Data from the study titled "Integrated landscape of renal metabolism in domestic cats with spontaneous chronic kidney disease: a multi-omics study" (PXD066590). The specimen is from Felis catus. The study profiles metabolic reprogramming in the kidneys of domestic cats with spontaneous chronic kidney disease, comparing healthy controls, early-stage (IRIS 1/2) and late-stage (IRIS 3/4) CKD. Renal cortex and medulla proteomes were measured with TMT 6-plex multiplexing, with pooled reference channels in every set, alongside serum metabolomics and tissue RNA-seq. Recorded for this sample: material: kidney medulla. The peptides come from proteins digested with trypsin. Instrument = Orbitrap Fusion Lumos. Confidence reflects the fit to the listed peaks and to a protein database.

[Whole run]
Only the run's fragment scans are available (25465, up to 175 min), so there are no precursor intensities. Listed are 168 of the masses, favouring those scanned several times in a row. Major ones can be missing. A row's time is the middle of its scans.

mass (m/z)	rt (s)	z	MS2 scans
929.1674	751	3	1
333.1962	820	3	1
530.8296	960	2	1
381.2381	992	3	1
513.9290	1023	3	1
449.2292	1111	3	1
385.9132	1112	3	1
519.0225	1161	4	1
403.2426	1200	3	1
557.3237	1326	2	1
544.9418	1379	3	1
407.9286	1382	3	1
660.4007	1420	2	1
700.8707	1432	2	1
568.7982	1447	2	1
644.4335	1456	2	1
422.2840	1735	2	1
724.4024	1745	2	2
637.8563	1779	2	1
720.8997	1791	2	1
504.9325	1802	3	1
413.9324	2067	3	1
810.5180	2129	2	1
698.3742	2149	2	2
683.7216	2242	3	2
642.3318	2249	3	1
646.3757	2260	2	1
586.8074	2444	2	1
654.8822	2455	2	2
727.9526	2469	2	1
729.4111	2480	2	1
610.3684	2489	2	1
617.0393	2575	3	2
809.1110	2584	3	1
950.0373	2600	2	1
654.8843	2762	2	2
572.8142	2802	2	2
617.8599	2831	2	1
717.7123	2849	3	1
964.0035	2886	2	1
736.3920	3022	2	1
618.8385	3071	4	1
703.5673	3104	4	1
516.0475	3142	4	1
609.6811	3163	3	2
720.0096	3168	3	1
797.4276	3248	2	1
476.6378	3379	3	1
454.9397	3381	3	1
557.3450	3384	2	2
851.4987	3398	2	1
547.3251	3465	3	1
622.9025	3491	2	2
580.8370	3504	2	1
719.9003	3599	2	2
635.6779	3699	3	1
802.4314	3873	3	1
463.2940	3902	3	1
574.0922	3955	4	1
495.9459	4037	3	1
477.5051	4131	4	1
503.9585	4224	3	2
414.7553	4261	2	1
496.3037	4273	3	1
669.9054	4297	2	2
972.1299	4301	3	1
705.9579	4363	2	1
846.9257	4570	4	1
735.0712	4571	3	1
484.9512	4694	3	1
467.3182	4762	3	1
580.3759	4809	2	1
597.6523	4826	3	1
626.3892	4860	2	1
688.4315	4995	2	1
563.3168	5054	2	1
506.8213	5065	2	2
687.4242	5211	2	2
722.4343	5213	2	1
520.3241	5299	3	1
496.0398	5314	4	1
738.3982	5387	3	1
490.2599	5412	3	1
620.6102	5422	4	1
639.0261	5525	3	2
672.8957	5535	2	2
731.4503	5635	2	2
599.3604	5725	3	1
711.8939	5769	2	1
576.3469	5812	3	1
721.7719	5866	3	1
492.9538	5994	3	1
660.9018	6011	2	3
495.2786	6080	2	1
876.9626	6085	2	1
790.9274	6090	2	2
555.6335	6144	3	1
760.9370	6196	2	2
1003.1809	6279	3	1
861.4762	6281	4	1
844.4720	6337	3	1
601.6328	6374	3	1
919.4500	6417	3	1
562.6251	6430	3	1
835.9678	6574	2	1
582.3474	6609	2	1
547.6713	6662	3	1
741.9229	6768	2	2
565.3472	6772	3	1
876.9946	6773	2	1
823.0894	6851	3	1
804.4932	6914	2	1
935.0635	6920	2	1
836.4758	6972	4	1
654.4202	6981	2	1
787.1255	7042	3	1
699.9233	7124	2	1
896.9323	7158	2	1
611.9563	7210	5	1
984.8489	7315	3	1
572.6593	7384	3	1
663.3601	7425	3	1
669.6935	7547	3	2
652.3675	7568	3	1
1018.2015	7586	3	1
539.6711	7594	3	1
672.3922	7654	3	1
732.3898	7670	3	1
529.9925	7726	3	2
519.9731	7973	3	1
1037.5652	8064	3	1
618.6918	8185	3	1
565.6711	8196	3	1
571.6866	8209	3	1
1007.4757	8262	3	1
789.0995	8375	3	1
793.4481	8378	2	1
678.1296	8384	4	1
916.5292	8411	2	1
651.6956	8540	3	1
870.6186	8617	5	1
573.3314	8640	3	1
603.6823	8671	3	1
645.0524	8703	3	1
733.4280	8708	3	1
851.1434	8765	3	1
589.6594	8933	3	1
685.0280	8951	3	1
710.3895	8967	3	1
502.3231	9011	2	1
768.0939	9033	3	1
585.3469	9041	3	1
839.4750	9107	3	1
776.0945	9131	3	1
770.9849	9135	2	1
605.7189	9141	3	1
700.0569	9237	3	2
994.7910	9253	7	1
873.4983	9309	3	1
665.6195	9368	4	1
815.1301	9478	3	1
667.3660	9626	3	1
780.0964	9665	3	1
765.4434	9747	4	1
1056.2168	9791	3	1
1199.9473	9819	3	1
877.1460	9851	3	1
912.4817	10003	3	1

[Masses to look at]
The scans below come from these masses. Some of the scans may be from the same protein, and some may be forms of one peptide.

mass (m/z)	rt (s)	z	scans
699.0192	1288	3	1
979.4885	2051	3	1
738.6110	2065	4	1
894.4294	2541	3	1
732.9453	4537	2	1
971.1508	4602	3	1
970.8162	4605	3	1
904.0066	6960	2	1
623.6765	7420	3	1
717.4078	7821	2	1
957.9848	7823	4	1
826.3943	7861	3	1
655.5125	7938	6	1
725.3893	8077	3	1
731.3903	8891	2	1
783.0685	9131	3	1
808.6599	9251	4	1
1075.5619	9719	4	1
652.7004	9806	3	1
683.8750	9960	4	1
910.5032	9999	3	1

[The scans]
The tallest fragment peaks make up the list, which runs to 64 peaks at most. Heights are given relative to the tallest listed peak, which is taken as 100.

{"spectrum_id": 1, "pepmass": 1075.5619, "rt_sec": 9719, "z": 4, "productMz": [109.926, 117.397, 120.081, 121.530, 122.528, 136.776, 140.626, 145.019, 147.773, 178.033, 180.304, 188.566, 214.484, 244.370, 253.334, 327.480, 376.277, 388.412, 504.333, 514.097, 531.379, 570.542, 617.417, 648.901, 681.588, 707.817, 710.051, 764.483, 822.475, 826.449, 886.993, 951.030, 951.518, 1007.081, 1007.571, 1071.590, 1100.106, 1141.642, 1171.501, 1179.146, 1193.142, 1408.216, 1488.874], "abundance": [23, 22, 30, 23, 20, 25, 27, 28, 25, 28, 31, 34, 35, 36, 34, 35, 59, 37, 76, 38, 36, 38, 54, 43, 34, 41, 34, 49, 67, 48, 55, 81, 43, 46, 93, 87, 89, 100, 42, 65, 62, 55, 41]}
Rank 1: [TMT6plex]-VAPDVDLK[TMT6plex]AFEEQLQGWC[Carbamidomethyl]Q[Deamidated]AAGEGVTFEFIQK[TMT6plex] (50%); else [TMT6plex]-VAPDVDLK[TMT6plex]AFEEQLQGWC[Carbamidomethyl]QAAGEGVTFEFIQK[TMT6plex] with an M+1 precursor (40%)
A deamidated peptide is hard to tell from a heavier isotope of the unmodified one.
From: N-acyl-aliphatic-L-amino acid amidohydrolase (GFUS, A0ABI8A0W7)
Peak identities for the first candidate:
120.081 immonium F
376.277 y1
504.333 y2
617.417 y3
648.901 b8^2+
764.483 y4
822.475 b11^2+
826.449 b6
886.993 b12^2+
951.030 b13^2+
1007.571 b14^2+
1071.590 b15^2+
1100.106 b16^2+
1141.642 y7
1193.142 b17^2+

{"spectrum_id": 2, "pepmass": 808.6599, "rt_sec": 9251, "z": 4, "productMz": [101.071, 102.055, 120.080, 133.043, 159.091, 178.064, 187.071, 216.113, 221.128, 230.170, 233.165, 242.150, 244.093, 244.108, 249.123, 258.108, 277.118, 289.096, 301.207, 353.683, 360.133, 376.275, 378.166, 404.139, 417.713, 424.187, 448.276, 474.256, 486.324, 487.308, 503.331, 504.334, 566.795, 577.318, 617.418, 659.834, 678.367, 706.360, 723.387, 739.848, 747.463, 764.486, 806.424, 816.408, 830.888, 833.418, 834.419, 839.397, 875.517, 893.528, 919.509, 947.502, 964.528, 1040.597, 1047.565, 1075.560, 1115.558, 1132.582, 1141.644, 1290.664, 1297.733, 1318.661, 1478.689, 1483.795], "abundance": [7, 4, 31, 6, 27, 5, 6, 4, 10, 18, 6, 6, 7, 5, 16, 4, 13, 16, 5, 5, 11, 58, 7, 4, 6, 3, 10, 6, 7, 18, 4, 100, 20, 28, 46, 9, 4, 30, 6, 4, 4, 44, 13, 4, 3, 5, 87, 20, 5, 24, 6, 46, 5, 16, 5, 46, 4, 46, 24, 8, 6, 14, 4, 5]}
Rank 1: [TMT6plex]-AFEEQLQGWC[Carbamidomethyl]QAAGEGVTFEFIQK[TMT6plex] (99%)
From: N-acyl-aliphatic-L-amino acid amidohydrolase (GFUS, A0ABI8A0W7)
Peak identities:
101.071 immonium Q
102.055 immonium E
120.080 immonium F
133.043 immonium C(cam)
159.091 immonium W
187.071 internal GE
216.113 internal GW-CO
221.128 internal TF-CO
230.170 cleaved tag
242.150 internal QL
244.093 internal GEG
244.108 internal GW
249.123 internal TF
258.108 internal EQ
277.118 internal FE
289.096 internal C[Carbamidomethyl]Q
301.207 b1
360.133 internal C[Carbamidomethyl]QA
376.275 y1
378.166 internal TFE
404.139 internal GWC[Carbamidomethyl]
424.187 internal FEF
448.276 b2
486.324 y2-H2O
487.308 y2-NH3
504.334 y2
577.318 b3
617.418 y3
678.367 a4
706.360 b4
747.463 y4-NH3
764.486 y4
806.424 a5
816.408 b5-H2O
834.419 b5
875.517 y5-H2O
893.528 y5
919.509 a6
947.502 b6
1040.597 y6
1047.565 a7
1075.560 b7
1115.558 b8-NH3
1132.582 b8
1141.644 y7
1290.664 a9
1297.733 y9
1318.661 b9
1478.689 b10
1483.795 y11

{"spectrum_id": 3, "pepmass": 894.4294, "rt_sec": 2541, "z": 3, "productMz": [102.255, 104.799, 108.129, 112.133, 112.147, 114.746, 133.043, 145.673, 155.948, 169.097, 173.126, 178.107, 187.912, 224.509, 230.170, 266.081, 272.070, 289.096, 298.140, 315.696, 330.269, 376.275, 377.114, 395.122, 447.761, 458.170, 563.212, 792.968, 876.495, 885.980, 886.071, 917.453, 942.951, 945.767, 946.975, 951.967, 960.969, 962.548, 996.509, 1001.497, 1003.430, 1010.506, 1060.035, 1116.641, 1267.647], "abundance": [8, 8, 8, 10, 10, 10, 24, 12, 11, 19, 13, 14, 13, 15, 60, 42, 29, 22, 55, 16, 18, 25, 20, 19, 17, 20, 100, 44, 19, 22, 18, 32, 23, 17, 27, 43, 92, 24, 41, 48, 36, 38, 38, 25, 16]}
Rank 1: FTC[Carbamidomethyl]QVTHEGSTVEK[TMT6plex]SVVPAEC[Carbamidomethyl]S (90%)
From: Ig-like domain-containing protein (A0ABI7XR57)
Peak identities:
133.043 immonium C(cam)
169.097 internal PA
230.170 cleaved tag
266.081 y2
289.096 internal C[Carbamidomethyl]Q
298.140 internal PAE
377.114 y3-H2O
395.122 y3
458.170 internal PAEC[Carbamidomethyl]
563.212 y5
917.453 b14^2+
951.967 b15-H2O^2+
960.969 b15^2+
1001.497 b16-H2O^2+
1003.430 b8
1010.506 b16^2+
1060.035 b17^2+

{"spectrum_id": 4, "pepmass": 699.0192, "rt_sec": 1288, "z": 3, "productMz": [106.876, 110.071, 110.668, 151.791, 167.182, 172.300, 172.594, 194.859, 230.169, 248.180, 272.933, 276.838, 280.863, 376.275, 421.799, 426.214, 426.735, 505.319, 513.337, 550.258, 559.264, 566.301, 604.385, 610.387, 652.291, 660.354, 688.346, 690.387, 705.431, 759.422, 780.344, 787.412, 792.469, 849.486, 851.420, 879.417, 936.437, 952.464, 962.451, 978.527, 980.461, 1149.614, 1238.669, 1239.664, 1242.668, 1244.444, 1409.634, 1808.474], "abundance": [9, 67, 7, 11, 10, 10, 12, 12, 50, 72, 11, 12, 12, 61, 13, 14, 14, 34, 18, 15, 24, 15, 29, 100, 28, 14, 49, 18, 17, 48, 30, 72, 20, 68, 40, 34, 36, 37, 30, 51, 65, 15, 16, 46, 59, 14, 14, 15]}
Rank 1: SRFTC[Carbamidomethyl]QVTHEGSTVEK[TMT6plex] (99%)
From: Ig-like domain-containing protein (A0ABI7XR57)
Peak identities:
110.071 immonium H
230.169 cleaved tag
376.275 y1
505.319 y2
550.258 b9-H2O^2+
559.264 b9^2+
604.385 y3
652.291 b5
705.431 y4
780.344 b6
792.469 y5
849.486 y6
851.420 a7
879.417 b7
952.464 a8
962.451 b8-H2O
978.527 y7
980.461 b8

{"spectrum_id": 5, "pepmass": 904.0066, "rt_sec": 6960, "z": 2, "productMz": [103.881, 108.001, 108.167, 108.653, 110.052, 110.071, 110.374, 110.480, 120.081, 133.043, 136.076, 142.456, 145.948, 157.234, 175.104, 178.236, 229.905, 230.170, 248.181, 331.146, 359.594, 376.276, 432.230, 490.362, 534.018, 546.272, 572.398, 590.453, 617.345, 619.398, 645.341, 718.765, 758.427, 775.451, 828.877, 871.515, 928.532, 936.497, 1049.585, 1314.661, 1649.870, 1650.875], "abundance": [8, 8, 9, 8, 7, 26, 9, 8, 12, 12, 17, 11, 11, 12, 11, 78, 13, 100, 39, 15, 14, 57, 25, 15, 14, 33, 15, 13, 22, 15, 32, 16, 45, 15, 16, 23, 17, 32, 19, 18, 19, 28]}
Rank 1: [TMT6plex]-SDNVLLGMEGSVK[TMT6plex] (99%)
From: non-specific serine/threonine protein kinase (PAK2, A0ABI7XA10)
Peak identities:
230.170 cleaved tag
376.276 y1
432.230 b2
546.272 b3
617.345 a4
619.398 y4
645.341 b4
758.427 b5
871.515 b6
928.532 b7
936.497 y7
1049.585 y8
1314.661 b11-H2O

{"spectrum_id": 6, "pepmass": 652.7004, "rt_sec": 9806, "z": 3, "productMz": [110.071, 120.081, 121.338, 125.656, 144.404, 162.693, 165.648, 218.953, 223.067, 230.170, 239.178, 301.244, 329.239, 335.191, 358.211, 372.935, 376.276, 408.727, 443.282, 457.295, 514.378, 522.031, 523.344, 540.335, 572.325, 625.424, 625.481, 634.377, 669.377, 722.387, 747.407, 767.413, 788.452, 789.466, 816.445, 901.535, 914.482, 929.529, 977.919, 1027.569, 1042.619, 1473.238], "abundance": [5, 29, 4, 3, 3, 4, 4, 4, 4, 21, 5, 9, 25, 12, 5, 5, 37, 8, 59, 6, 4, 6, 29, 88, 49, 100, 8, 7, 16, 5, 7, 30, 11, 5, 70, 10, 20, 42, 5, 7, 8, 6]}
Rank 1: [TMT6plex]-NLDPFLLFDEFK[TMT6plex] (99%)
From: Pirin (PIR, A0ABI7W122)
Peak identities:
120.081 immonium F
230.170 cleaved tag
358.211 internal PFL
376.276 y1
457.295 b2
523.344 y2
572.325 b3
634.377 y3-H2O
669.377 b4
767.413 y4
788.452 a5
816.445 b5
901.535 a6
914.482 y5
929.529 b6
1027.569 y6
1042.619 b7

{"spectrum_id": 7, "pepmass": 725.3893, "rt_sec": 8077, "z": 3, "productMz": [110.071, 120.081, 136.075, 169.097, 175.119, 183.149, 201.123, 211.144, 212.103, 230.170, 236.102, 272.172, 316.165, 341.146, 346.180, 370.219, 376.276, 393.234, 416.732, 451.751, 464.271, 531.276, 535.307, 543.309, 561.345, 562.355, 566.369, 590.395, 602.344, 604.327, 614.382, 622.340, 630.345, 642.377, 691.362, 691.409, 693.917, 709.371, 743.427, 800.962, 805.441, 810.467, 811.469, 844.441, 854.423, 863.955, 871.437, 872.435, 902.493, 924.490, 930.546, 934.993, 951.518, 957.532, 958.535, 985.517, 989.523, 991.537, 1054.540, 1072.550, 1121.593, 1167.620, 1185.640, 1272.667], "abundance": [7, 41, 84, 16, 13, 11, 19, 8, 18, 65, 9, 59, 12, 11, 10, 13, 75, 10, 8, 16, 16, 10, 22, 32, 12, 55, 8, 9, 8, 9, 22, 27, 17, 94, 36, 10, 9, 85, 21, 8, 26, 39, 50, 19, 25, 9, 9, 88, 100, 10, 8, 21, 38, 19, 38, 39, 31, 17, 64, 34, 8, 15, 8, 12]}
Rank 1: [TMT6plex]-YAASSYLSLSPNEWK[TMT6plex] (99%)
From: Ig-like domain-containing protein (A0ABI7XR57)
Peak identities:
136.075 immonium Y
201.123 internal LS
212.103 internal PN
230.170 cleaved tag
341.146 internal PNE
376.276 y1
393.234 b1
451.751 y5^2+
464.271 b2
535.307 b3
562.355 y2
604.327 b4-H2O
622.340 b4
691.362 b5-H2O
709.371 b5
805.441 y4
844.441 a6
854.423 b6-H2O
872.435 b6
902.493 y5
985.517 b7
989.523 y6
1054.540 b8-H2O
1072.550 b8
1167.620 b9-H2O
1185.640 b9
1272.667 b10

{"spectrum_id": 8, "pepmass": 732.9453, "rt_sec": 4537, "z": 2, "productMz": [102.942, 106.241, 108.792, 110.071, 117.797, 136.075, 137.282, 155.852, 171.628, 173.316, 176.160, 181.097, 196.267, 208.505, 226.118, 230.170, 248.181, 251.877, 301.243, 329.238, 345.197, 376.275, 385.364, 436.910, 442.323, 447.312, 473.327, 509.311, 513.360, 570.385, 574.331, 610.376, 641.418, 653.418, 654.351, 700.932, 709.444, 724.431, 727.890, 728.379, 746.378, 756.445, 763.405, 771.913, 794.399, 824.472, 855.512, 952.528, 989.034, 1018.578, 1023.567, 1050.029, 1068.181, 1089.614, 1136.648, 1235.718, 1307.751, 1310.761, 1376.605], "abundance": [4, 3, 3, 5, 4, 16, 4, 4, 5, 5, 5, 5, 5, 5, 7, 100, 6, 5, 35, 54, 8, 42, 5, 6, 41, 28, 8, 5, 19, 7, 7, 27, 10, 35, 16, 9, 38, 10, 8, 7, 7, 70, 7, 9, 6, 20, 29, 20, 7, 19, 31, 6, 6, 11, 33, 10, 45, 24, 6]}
Rank 1: [TMT6plex]-VLAQDVYAK[TMT6plex] (99%)
From: MoaB/Mog domain-containing protein (GPHN, A0ABI8A6I7)
Peak identities:
136.075 immonium Y
230.170 cleaved tag
301.243 a1
329.238 b1
376.275 y1
442.323 b2
447.312 y2
513.360 b3
610.376 y3
641.418 b4
709.444 y4
724.431 precursor-NH3^2+
756.445 b5
824.472 y5
855.512 b6
952.528 y6
1018.578 b7
1023.567 y7
1089.614 b8
1136.648 y8

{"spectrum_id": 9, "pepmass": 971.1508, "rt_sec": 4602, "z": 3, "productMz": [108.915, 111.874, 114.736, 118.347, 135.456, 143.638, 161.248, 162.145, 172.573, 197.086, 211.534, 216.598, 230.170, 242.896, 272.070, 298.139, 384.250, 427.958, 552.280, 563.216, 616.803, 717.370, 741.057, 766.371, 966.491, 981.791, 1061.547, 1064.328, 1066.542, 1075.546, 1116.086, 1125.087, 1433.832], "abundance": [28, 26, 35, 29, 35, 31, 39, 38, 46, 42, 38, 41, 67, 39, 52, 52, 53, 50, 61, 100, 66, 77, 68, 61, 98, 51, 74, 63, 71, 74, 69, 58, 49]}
Rank 1: [TMT6plex]-FTC[Carbamidomethyl]QVTHEGSTVEK[TMT6plex]SVVPAEC[Carbamidomethyl]S with an M+1 precursor (90%)
From: Ig-like domain-containing protein (A0ABI7XR57)
Peak identities:
230.170 cleaved tag
298.139 internal PAE
552.280 b7^2+
563.216 y5
616.803 b8^2+
717.370 y11^2+
766.371 b4
966.491 b6
1066.542 b15-H2O^2+
1075.546 b15^2+
1116.086 b16-H2O^2+
1125.087 b16^2+

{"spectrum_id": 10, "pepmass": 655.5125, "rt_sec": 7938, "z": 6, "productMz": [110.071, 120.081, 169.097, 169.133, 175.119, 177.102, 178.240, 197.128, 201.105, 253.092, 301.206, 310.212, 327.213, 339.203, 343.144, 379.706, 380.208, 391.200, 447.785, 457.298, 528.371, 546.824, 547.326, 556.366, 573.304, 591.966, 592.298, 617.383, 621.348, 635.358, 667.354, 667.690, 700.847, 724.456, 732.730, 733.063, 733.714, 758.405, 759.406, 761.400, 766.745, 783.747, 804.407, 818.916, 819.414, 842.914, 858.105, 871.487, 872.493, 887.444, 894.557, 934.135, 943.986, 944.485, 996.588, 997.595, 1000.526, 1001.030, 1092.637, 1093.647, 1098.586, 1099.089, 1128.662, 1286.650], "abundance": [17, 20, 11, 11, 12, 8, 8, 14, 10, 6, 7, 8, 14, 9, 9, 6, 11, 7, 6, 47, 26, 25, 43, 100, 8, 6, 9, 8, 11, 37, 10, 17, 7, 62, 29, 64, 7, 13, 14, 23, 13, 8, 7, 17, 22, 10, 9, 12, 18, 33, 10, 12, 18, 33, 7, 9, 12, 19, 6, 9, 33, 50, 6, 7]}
Rank 1: [TMT6plex]-AVGVPALGFSPMNC[Carbamidomethyl]TPVLLHDHDERLHEAVFLR with an M+1 precursor (90%)
From: N-acyl-aliphatic-L-amino acid amidohydrolase (GFUS, A0ABI8A0W7)
Peak identities:
110.071 immonium H
120.081 immonium F
169.097 internal PA
169.133 internal VP-CO
175.119 y1
197.128 internal VP
253.092 internal HD
301.206 b1
310.212 internal PVL
339.203 internal PALG
343.144 internal PMN
457.298 b3
528.371 a4
556.366 b4
573.304 internal PALGFS
591.966 y14^3+
592.298 y14^3+ isotope
635.358 y10^2+
667.354 y16^3+
667.690 y16^3+ isotope
724.456 b6
732.730 y18^3+
733.063 y18^3+ isotope
761.400 y12^2+
818.916 y13^2+
819.414 y13^2+ isotope
871.487 y7
872.493 y7 isotope
887.444 y14^2+
894.557 b8
943.986 y15^2+
944.485 y15^2+ isotope
1000.526 y16^2+
1001.030 y16^2+ isotope
1098.586 y18^2+
1099.089 y18^2+ isotope
1128.662 b10

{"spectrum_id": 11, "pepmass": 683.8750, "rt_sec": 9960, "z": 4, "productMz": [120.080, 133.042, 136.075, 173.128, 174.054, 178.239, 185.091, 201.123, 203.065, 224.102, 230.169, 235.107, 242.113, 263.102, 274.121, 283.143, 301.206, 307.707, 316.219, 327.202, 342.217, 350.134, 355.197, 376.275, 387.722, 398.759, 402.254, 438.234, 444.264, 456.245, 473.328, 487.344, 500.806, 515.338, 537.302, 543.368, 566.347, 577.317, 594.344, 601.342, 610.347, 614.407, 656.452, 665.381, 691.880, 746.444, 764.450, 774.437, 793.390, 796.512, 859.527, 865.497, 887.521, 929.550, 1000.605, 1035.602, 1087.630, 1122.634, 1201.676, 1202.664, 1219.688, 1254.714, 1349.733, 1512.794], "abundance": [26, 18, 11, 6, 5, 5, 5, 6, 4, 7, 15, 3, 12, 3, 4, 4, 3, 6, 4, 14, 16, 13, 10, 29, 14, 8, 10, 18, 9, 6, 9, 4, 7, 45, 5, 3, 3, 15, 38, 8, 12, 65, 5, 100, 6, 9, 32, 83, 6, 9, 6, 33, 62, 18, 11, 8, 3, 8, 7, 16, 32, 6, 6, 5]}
Rank 1: [TMT6plex]-ATLVC[Carbamidomethyl]LISDFYPSSLTVAWK[TMT6plex] with an M+3 precursor (90%)
From: a variant or close relative of Ig-like domain-containing protein (A0ABI7XR57)
Peak identities:
120.080 immonium F
133.042 immonium C(cam)
136.075 immonium Y
173.128 internal IS-CO
185.091 internal PS
201.123 internal IS
203.065 internal SD
230.169 cleaved tag
235.107 internal DF-CO
263.102 internal DF
274.121 internal C[Carbamidomethyl]L
301.206 b1
350.134 internal SDF
376.275 y1
402.254 b2
487.344 a3
515.338 b3
614.407 b4
746.444 a5
774.437 b5
859.527 a6
887.521 b6
1000.605 b7
1087.630 b8
1202.664 b9
1349.733 b10
1512.794 b11

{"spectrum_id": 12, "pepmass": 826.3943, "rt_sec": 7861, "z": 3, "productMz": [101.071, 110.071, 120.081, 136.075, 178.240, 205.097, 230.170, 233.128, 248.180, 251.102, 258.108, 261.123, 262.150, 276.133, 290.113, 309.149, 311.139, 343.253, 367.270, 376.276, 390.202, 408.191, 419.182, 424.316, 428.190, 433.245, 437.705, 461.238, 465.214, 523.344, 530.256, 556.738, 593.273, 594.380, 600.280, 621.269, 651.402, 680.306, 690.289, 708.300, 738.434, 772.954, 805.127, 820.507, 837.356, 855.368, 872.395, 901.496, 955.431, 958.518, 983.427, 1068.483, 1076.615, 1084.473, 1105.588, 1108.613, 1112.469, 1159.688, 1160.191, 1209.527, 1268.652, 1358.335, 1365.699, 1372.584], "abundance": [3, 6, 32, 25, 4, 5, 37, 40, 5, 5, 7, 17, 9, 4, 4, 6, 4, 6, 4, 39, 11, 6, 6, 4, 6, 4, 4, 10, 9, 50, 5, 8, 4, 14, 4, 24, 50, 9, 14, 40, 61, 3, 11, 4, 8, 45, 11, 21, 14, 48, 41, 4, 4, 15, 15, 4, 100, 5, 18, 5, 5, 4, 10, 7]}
Rank 1: no reliable match

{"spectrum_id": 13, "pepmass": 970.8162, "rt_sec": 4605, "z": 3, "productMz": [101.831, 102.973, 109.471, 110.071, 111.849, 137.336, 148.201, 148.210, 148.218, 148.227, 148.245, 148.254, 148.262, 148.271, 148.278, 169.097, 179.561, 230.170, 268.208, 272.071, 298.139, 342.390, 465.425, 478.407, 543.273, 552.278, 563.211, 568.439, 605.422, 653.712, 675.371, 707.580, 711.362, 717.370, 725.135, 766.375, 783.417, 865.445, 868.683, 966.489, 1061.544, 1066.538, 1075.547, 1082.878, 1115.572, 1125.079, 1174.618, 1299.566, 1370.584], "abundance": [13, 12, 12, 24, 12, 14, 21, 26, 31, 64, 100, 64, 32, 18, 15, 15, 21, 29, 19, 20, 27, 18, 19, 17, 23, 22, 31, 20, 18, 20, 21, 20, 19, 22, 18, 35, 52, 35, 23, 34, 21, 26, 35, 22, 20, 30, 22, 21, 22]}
Relative to scan 3, this peptide measures about 229.16 Da heavier. Recurring here: that scan's y5. Shifted by that mass, divided by the ion's charge: scan 3's b15^2+ to 1075.547, b16^2+ to 1125.079, b17^2+ to 1174.618.
Rank 1: [TMT6plex]-FTC[Carbamidomethyl]QVTHEGSTVEK[TMT6plex]SVVPAEC[Carbamidomethyl]S (90%)
From: Ig-like domain-containing protein (A0ABI7XR57)
Peak identities:
110.071 immonium H
230.170 cleaved tag
298.139 internal PAE
543.273 b7-H2O^2+
552.278 b7^2+
563.211 y5
717.370 y11^2+
766.375 b4
865.445 b5
966.489 b6
1066.538 b15-H2O^2+
1075.547 b15^2+
1125.079 b16^2+
1174.618 b17^2+

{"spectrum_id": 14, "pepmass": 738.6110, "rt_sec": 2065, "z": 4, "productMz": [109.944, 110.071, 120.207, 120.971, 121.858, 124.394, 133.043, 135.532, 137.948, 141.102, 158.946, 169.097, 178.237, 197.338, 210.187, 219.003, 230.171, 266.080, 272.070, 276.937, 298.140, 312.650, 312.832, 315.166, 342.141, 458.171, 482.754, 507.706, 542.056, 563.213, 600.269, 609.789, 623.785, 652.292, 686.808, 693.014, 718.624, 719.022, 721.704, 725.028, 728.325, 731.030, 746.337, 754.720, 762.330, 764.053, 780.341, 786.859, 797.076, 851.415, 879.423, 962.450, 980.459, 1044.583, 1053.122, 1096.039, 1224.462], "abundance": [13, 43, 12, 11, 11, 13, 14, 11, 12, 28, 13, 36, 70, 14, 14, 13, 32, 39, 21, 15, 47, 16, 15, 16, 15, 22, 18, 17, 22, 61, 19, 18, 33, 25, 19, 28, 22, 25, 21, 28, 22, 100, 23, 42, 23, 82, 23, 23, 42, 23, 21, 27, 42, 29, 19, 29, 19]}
Compared with scan 4, this peptide measures about 856.38 Da heavier. Recurring here: that scan's b5, b6, b7 and b8.
Rank 1: SRFTC[Carbamidomethyl]QVTHEGSTVEK[TMT6plex]NVVPAEC[Carbamidomethyl]S (90%)
From: a variant or close relative of Ig-like domain-containing protein (A0ABI7XR57)
Peak identities:
110.071 immonium H
133.043 immonium C(cam)
141.102 internal PA-CO
169.097 internal PA
230.171 cleaved tag
266.080 y2
298.140 internal PAE
458.171 internal PAEC[Carbamidomethyl]
563.213 y5
623.785 b10^2+
652.292 b5
686.808 b12-H2O^2+
693.014 b16^3+
731.030 b17^3+
746.337 b13^2+
762.330 b6-H2O
764.053 b18^3+
780.341 b6
786.859 b14-H2O^2+
797.076 b19^3+
851.415 a7
879.423 b7
962.450 b8-H2O
980.459 b8
1096.039 b17^2+

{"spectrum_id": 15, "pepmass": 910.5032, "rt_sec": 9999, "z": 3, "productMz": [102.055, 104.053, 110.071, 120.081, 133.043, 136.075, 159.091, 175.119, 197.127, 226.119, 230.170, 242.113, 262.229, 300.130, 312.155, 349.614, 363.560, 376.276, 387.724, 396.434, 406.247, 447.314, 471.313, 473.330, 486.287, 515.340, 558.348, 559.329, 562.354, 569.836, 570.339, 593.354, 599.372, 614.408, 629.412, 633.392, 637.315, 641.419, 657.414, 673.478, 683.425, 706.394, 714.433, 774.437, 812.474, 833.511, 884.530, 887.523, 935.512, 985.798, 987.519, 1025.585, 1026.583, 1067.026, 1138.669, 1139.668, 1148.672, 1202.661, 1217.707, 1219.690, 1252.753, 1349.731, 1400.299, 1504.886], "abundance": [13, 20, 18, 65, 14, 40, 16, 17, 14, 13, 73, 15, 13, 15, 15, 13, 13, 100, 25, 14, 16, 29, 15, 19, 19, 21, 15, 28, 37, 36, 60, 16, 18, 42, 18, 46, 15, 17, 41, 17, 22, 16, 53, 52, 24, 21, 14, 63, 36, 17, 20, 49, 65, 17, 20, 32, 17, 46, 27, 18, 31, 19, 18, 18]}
Rank 1: [TMT6plex]-ATLVC[Carbamidomethyl]LISDFYPSSLTVAWK[TMT6plex] (99%)
From: a variant or close relative of Ig-like domain-containing protein (A0ABI7XR57)
Peak identities:
120.081 immonium F
133.043 immonium C(cam)
136.075 immonium Y
159.091 immonium W
230.170 cleaved tag
376.276 y1
515.340 b3
562.354 y2
614.408 b4
633.392 y3
774.437 b5
833.511 y5
887.523 b6
1202.661 b9
1217.707 y9
1349.731 b10

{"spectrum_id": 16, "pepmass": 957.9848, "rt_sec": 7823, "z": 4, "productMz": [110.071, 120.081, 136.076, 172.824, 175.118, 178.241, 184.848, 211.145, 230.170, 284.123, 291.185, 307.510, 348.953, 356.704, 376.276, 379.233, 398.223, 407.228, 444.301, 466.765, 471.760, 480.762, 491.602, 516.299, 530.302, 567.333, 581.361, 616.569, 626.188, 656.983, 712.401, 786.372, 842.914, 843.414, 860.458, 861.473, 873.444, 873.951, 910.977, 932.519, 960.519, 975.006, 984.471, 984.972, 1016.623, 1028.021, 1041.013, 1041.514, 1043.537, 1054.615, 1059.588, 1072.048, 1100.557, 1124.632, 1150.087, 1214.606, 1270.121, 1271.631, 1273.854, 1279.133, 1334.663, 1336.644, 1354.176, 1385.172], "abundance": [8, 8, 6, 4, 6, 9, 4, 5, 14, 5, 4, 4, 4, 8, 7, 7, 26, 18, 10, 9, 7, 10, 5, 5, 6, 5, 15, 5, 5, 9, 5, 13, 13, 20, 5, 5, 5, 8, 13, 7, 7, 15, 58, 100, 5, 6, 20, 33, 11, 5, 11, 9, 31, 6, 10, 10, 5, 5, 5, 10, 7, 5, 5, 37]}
Rank 1: [TMT6plex]-TIHMTFVPDEEVGGHQGMELFVQRPEFQALR with an M+1 precursor (99%)
From: N-acyl-aliphatic-L-amino acid amidohydrolase (GFUS, A0ABI8A0W7)
Peak identities:
110.071 immonium H
120.081 immonium F
175.118 y1
230.170 cleaved tag
291.185 b3^2+
356.704 b4^2+
398.223 b5-H2O^2+
407.228 b5^2+
444.301 b2
471.760 b6-H2O^2+
480.762 b6^2+
530.302 b7^2+
581.361 b3
712.401 b4
843.414 b13^2+
860.458 y7
873.951 y14-NH3^2+
910.977 y15^2+
932.519 a6
960.519 b6
975.006 y16^2+
1043.537 y17^2+
1059.588 b7
1072.048 y18^2+
1100.557 y19^2+
1150.087 y20^2+
1214.606 y21^2+
1270.121 y22-H2O^2+
1279.133 y22^2+
1336.644 y23^2+
1385.172 y24^2+

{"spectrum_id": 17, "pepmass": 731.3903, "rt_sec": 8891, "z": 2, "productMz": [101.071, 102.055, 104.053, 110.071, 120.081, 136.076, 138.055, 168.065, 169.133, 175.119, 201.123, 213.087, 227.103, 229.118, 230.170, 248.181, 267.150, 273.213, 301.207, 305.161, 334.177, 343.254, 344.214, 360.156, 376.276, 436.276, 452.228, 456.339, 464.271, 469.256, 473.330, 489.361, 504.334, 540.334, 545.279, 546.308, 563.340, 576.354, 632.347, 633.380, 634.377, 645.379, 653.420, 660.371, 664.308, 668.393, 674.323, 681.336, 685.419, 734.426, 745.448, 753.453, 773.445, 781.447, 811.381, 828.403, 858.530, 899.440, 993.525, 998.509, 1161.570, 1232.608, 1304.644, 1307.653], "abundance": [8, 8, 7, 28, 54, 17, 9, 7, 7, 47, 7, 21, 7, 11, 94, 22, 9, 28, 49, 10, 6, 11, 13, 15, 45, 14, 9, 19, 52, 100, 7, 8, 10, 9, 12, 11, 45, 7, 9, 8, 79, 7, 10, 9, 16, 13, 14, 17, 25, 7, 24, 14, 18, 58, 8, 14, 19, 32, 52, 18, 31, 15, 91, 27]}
Rank 1: [TMT6plex]-AYVAFPDFFR (99%)
From: P-type domain-containing protein (MGAM, A0ABI7Z024)
Peak identities:
120.081 immonium F
136.076 immonium Y
175.119 y1
213.087 internal PD
230.170 cleaved tag
273.213 a1
301.207 b1
305.161 y2-NH3
334.177 internal YVA
360.156 internal FPD
436.276 a2
452.228 y3-NH3
464.271 b2
469.256 y3
563.340 b3
634.377 b4
664.308 y5-NH3
681.336 y5
753.453 a5
781.447 b5
811.381 y6-NH3
828.403 y6
899.440 y7
993.525 b7
998.509 y8
1161.570 y9

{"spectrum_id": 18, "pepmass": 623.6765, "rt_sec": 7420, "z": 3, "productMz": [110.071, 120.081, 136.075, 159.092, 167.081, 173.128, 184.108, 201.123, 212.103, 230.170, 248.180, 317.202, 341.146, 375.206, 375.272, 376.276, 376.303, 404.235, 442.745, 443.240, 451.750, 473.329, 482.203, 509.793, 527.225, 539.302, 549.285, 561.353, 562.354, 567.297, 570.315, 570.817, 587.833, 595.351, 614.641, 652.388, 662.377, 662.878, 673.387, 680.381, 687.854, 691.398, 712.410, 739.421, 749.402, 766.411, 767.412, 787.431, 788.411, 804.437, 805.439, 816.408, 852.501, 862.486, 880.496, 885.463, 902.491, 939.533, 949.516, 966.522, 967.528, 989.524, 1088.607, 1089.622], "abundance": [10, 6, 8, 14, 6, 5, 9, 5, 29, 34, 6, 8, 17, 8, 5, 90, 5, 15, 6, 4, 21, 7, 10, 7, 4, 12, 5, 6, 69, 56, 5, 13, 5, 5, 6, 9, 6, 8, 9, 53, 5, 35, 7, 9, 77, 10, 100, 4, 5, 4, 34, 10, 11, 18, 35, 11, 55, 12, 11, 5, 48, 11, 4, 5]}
Compared with scan 7, this peptide measures about 305.14 Da lighter. The peaks in common include scan 7's y1, y2, y4, y5, y5^2+ and y6. Shifted by that mass: scan 7's b4 to 317.202 (b1 here), b5 to 404.235 (b2 here), b6 to 567.297 (b3 here), b7 to 680.381 (b4 here), b8 to 767.412 (b5 here).
Rank 1: [TMT6plex]-SSYLSLSPNEWK[TMT6plex] (99%)
From: Ig-like domain-containing protein (A0ABI7XR57)
Peak identities:
136.075 immonium Y
159.092 immonium W
173.128 internal LS-CO
184.108 internal PN-CO
201.123 internal LS
212.103 internal PN
230.170 cleaved tag
317.202 b1
341.146 internal PNE
376.276 y1
404.235 b2
442.745 y5-H2O^2+
443.240 y5-NH3^2+
451.750 y5^2+
527.225 internal PNEW
539.302 a3
549.285 b3-H2O
562.354 y2
567.297 b3
652.388 a4
662.377 b4-H2O
673.387 y3-H2O
680.381 b4
691.398 y3
739.421 a5
749.402 b5-H2O
767.412 b5
787.431 y4-H2O
788.411 y4-NH3
805.439 y4
852.501 a6
862.486 b6-H2O
880.496 b6
885.463 y5-NH3
902.491 y5
939.533 a7
949.516 b7-H2O
967.528 b7
989.524 y6

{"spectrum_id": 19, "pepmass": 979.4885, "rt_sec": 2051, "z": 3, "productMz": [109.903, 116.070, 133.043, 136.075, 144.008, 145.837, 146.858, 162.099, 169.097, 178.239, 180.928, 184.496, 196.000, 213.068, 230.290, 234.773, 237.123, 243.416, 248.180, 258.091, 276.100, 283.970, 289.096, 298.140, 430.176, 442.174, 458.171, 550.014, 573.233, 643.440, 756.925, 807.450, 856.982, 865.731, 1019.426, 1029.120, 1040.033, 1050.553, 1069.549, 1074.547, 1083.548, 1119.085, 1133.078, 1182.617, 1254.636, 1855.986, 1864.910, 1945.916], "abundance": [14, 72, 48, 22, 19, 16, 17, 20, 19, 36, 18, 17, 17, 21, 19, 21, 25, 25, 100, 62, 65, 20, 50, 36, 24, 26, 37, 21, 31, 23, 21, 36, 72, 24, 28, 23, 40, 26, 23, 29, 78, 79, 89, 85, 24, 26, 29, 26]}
Rank 1: [TMT6plex]-YTC[Carbamidomethyl]QVTHEGSTVEK[TMT6plex]SVVPAEC[Carbamidomethyl]P (90%)
From: a variant or close relative of Ig-like domain-containing protein (A0ABI7XR57)
Peak identities:
116.070 y1
133.043 immonium C(cam)
136.075 immonium Y
258.091 y2-H2O
276.100 y2
298.140 internal PAE
458.171 y4-H2O
573.233 y5
1040.033 b14^2+
1074.547 b15-H2O^2+
1083.548 b15^2+
1133.078 b16^2+
1182.617 b17^2+

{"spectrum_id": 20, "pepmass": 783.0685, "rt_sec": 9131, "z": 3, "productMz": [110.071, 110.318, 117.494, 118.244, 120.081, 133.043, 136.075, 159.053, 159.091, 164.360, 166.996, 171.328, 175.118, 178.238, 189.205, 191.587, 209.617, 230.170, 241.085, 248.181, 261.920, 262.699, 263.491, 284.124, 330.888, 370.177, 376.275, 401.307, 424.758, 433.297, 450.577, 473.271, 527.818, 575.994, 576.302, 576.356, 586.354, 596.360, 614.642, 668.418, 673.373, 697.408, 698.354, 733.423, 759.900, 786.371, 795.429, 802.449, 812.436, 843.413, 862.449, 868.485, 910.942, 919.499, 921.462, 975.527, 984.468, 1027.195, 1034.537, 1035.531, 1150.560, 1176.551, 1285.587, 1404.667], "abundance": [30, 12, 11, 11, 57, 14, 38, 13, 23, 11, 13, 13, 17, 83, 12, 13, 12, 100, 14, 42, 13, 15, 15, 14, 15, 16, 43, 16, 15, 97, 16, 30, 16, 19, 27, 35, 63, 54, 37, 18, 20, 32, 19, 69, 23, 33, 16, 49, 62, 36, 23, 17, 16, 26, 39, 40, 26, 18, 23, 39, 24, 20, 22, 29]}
Rank 1: [TMT6plex]-GWLFWDDGQSIDTYGK[TMT6plex] with an M+1 precursor (99%)
From: P-type domain-containing protein (MGAM, A0ABI7Z024)
Peak identities:
120.081 immonium F
136.075 immonium Y
159.091 immonium W
230.170 cleaved tag
376.275 y1
433.297 y2
473.271 b2
586.354 b3
596.360 y3
697.408 y4
733.423 b4
812.436 y5
919.499 b5
1034.537 b6

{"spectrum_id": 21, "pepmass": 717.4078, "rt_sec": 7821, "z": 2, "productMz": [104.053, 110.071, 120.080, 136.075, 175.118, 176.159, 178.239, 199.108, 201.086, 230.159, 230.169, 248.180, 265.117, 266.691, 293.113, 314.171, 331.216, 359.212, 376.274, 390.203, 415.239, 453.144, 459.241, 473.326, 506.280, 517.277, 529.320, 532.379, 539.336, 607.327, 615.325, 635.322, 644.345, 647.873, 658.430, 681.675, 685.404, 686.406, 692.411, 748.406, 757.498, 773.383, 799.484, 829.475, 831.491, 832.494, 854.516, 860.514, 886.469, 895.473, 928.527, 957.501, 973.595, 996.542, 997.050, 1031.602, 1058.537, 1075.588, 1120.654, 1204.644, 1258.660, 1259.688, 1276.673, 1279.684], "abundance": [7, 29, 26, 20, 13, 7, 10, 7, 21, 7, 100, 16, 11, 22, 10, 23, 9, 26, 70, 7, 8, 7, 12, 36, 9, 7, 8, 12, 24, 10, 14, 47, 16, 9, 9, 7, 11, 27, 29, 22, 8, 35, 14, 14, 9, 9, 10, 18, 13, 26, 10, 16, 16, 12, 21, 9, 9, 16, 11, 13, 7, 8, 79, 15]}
Rank 1: [TMT6plex]-EFELFYK[TMT6plex] (99%)
From: P-type domain-containing protein (MGAM, A0ABI7Z024)
Peak identities:
120.080 immonium F
136.075 immonium Y
230.169 cleaved tag
331.216 a1
359.212 b1
376.274 y1
390.203 internal FEL
506.280 b2
539.336 y2
607.327 a3
635.322 b3
686.406 y3
748.406 b4
799.484 y4
895.473 b5
928.527 y5
1058.537 b6

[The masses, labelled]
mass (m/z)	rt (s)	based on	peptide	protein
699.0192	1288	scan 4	SRFTC[Carbamidomethyl]QVTHEGSTVEK[TMT6plex]	Ig-like domain-containing protein (A0ABI7XR57)
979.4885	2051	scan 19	[TMT6plex]-YTC[Carbamidomethyl]QVTHEGSTVEK[TMT6plex]SVVPAEC[Carbamidomethyl]P	a variant or close relative of Ig-like domain-containing protein (A0ABI7XR57)
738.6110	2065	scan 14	SRFTC[Carbamidomethyl]QVTHEGSTVEK[TMT6plex]NVVPAEC[Carbamidomethyl]S	a variant or close relative of Ig-like domain-containing protein (A0ABI7XR57)
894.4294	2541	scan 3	FTC[Carbamidomethyl]QVTHEGSTVEK[TMT6plex]SVVPAEC[Carbamidomethyl]S	Ig-like domain-containing protein (A0ABI7XR57)
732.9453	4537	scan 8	[TMT6plex]-VLAQDVYAK[TMT6plex]	GPHN
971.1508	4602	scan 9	[TMT6plex]-FTC[Carbamidomethyl]QVTHEGSTVEK[TMT6plex]SVVPAEC[Carbamidomethyl]S with an M+1 precursor	Ig-like domain-containing protein (A0ABI7XR57)
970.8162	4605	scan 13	[TMT6plex]-FTC[Carbamidomethyl]QVTHEGSTVEK[TMT6plex]SVVPAEC[Carbamidomethyl]S	Ig-like domain-containing protein (A0ABI7XR57)
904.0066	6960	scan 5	[TMT6plex]-SDNVLLGMEGSVK[TMT6plex]	PAK2
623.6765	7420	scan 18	[TMT6plex]-SSYLSLSPNEWK[TMT6plex]	Ig-like domain-containing protein (A0ABI7XR57)
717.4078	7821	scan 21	[TMT6plex]-EFELFYK[TMT6plex]	MGAM
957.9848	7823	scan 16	[TMT6plex]-TIHMTFVPDEEVGGHQGMELFVQRPEFQALR with an M+1 precursor	GFUS
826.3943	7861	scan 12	not assigned	-
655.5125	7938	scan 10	[TMT6plex]-AVGVPALGFSPMNC[Carbamidomethyl]TPVLLHDHDERLHEAVFLR with an M+1 precursor	GFUS
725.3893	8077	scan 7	[TMT6plex]-YAASSYLSLSPNEWK[TMT6plex]	Ig-like domain-containing protein (A0ABI7XR57)
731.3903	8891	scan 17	[TMT6plex]-AYVAFPDFFR	MGAM
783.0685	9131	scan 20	[TMT6plex]-GWLFWDDGQSIDTYGK[TMT6plex] with an M+1 precursor	MGAM
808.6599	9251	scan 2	[TMT6plex]-AFEEQLQGWC[Carbamidomethyl]QAAGEGVTFEFIQK[TMT6plex]	GFUS
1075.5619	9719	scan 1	[TMT6plex]-VAPDVDLK[TMT6plex]AFEEQLQGWC[Carbamidomethyl]Q[Deamidated]AAGEGVTFEFIQK[TMT6plex] (uncertain)	GFUS
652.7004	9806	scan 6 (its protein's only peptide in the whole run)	[TMT6plex]-NLDPFLLFDEFK[TMT6plex]	PIR (rests on one peptide)
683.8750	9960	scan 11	[TMT6plex]-ATLVC[Carbamidomethyl]LISDFYPSSLTVAWK[TMT6plex] with an M+3 precursor	a variant or close relative of Ig-like domain-containing protein (A0ABI7XR57)
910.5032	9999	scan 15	[TMT6plex]-ATLVC[Carbamidomethyl]LISDFYPSSLTVAWK[TMT6plex]	a variant or close relative of Ig-like domain-containing protein (A0ABI7XR57)

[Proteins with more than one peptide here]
- Scans 1, 2, 10 and 16: 4 peptides of N-acyl-aliphatic-L-amino acid amidohydrolase (GFUS, A0ABI8A0W7). These scans cover residues 188-218, 327-358 and 404-436 of its 458 residues.
- Scans 3, 4, 7, 9, 11, 13, 14, 15, 18 and 19: 7 peptides of Ig-like domain-containing protein (A0ABI7XR57) or of its close relatives.
- Scans 17, 20 and 21: 3 peptides of P-type domain-containing protein (MGAM, A0ABI7Z024). These scans cover residues 478-484, 1343-1352 and 1713-1728 of its 1824 residues.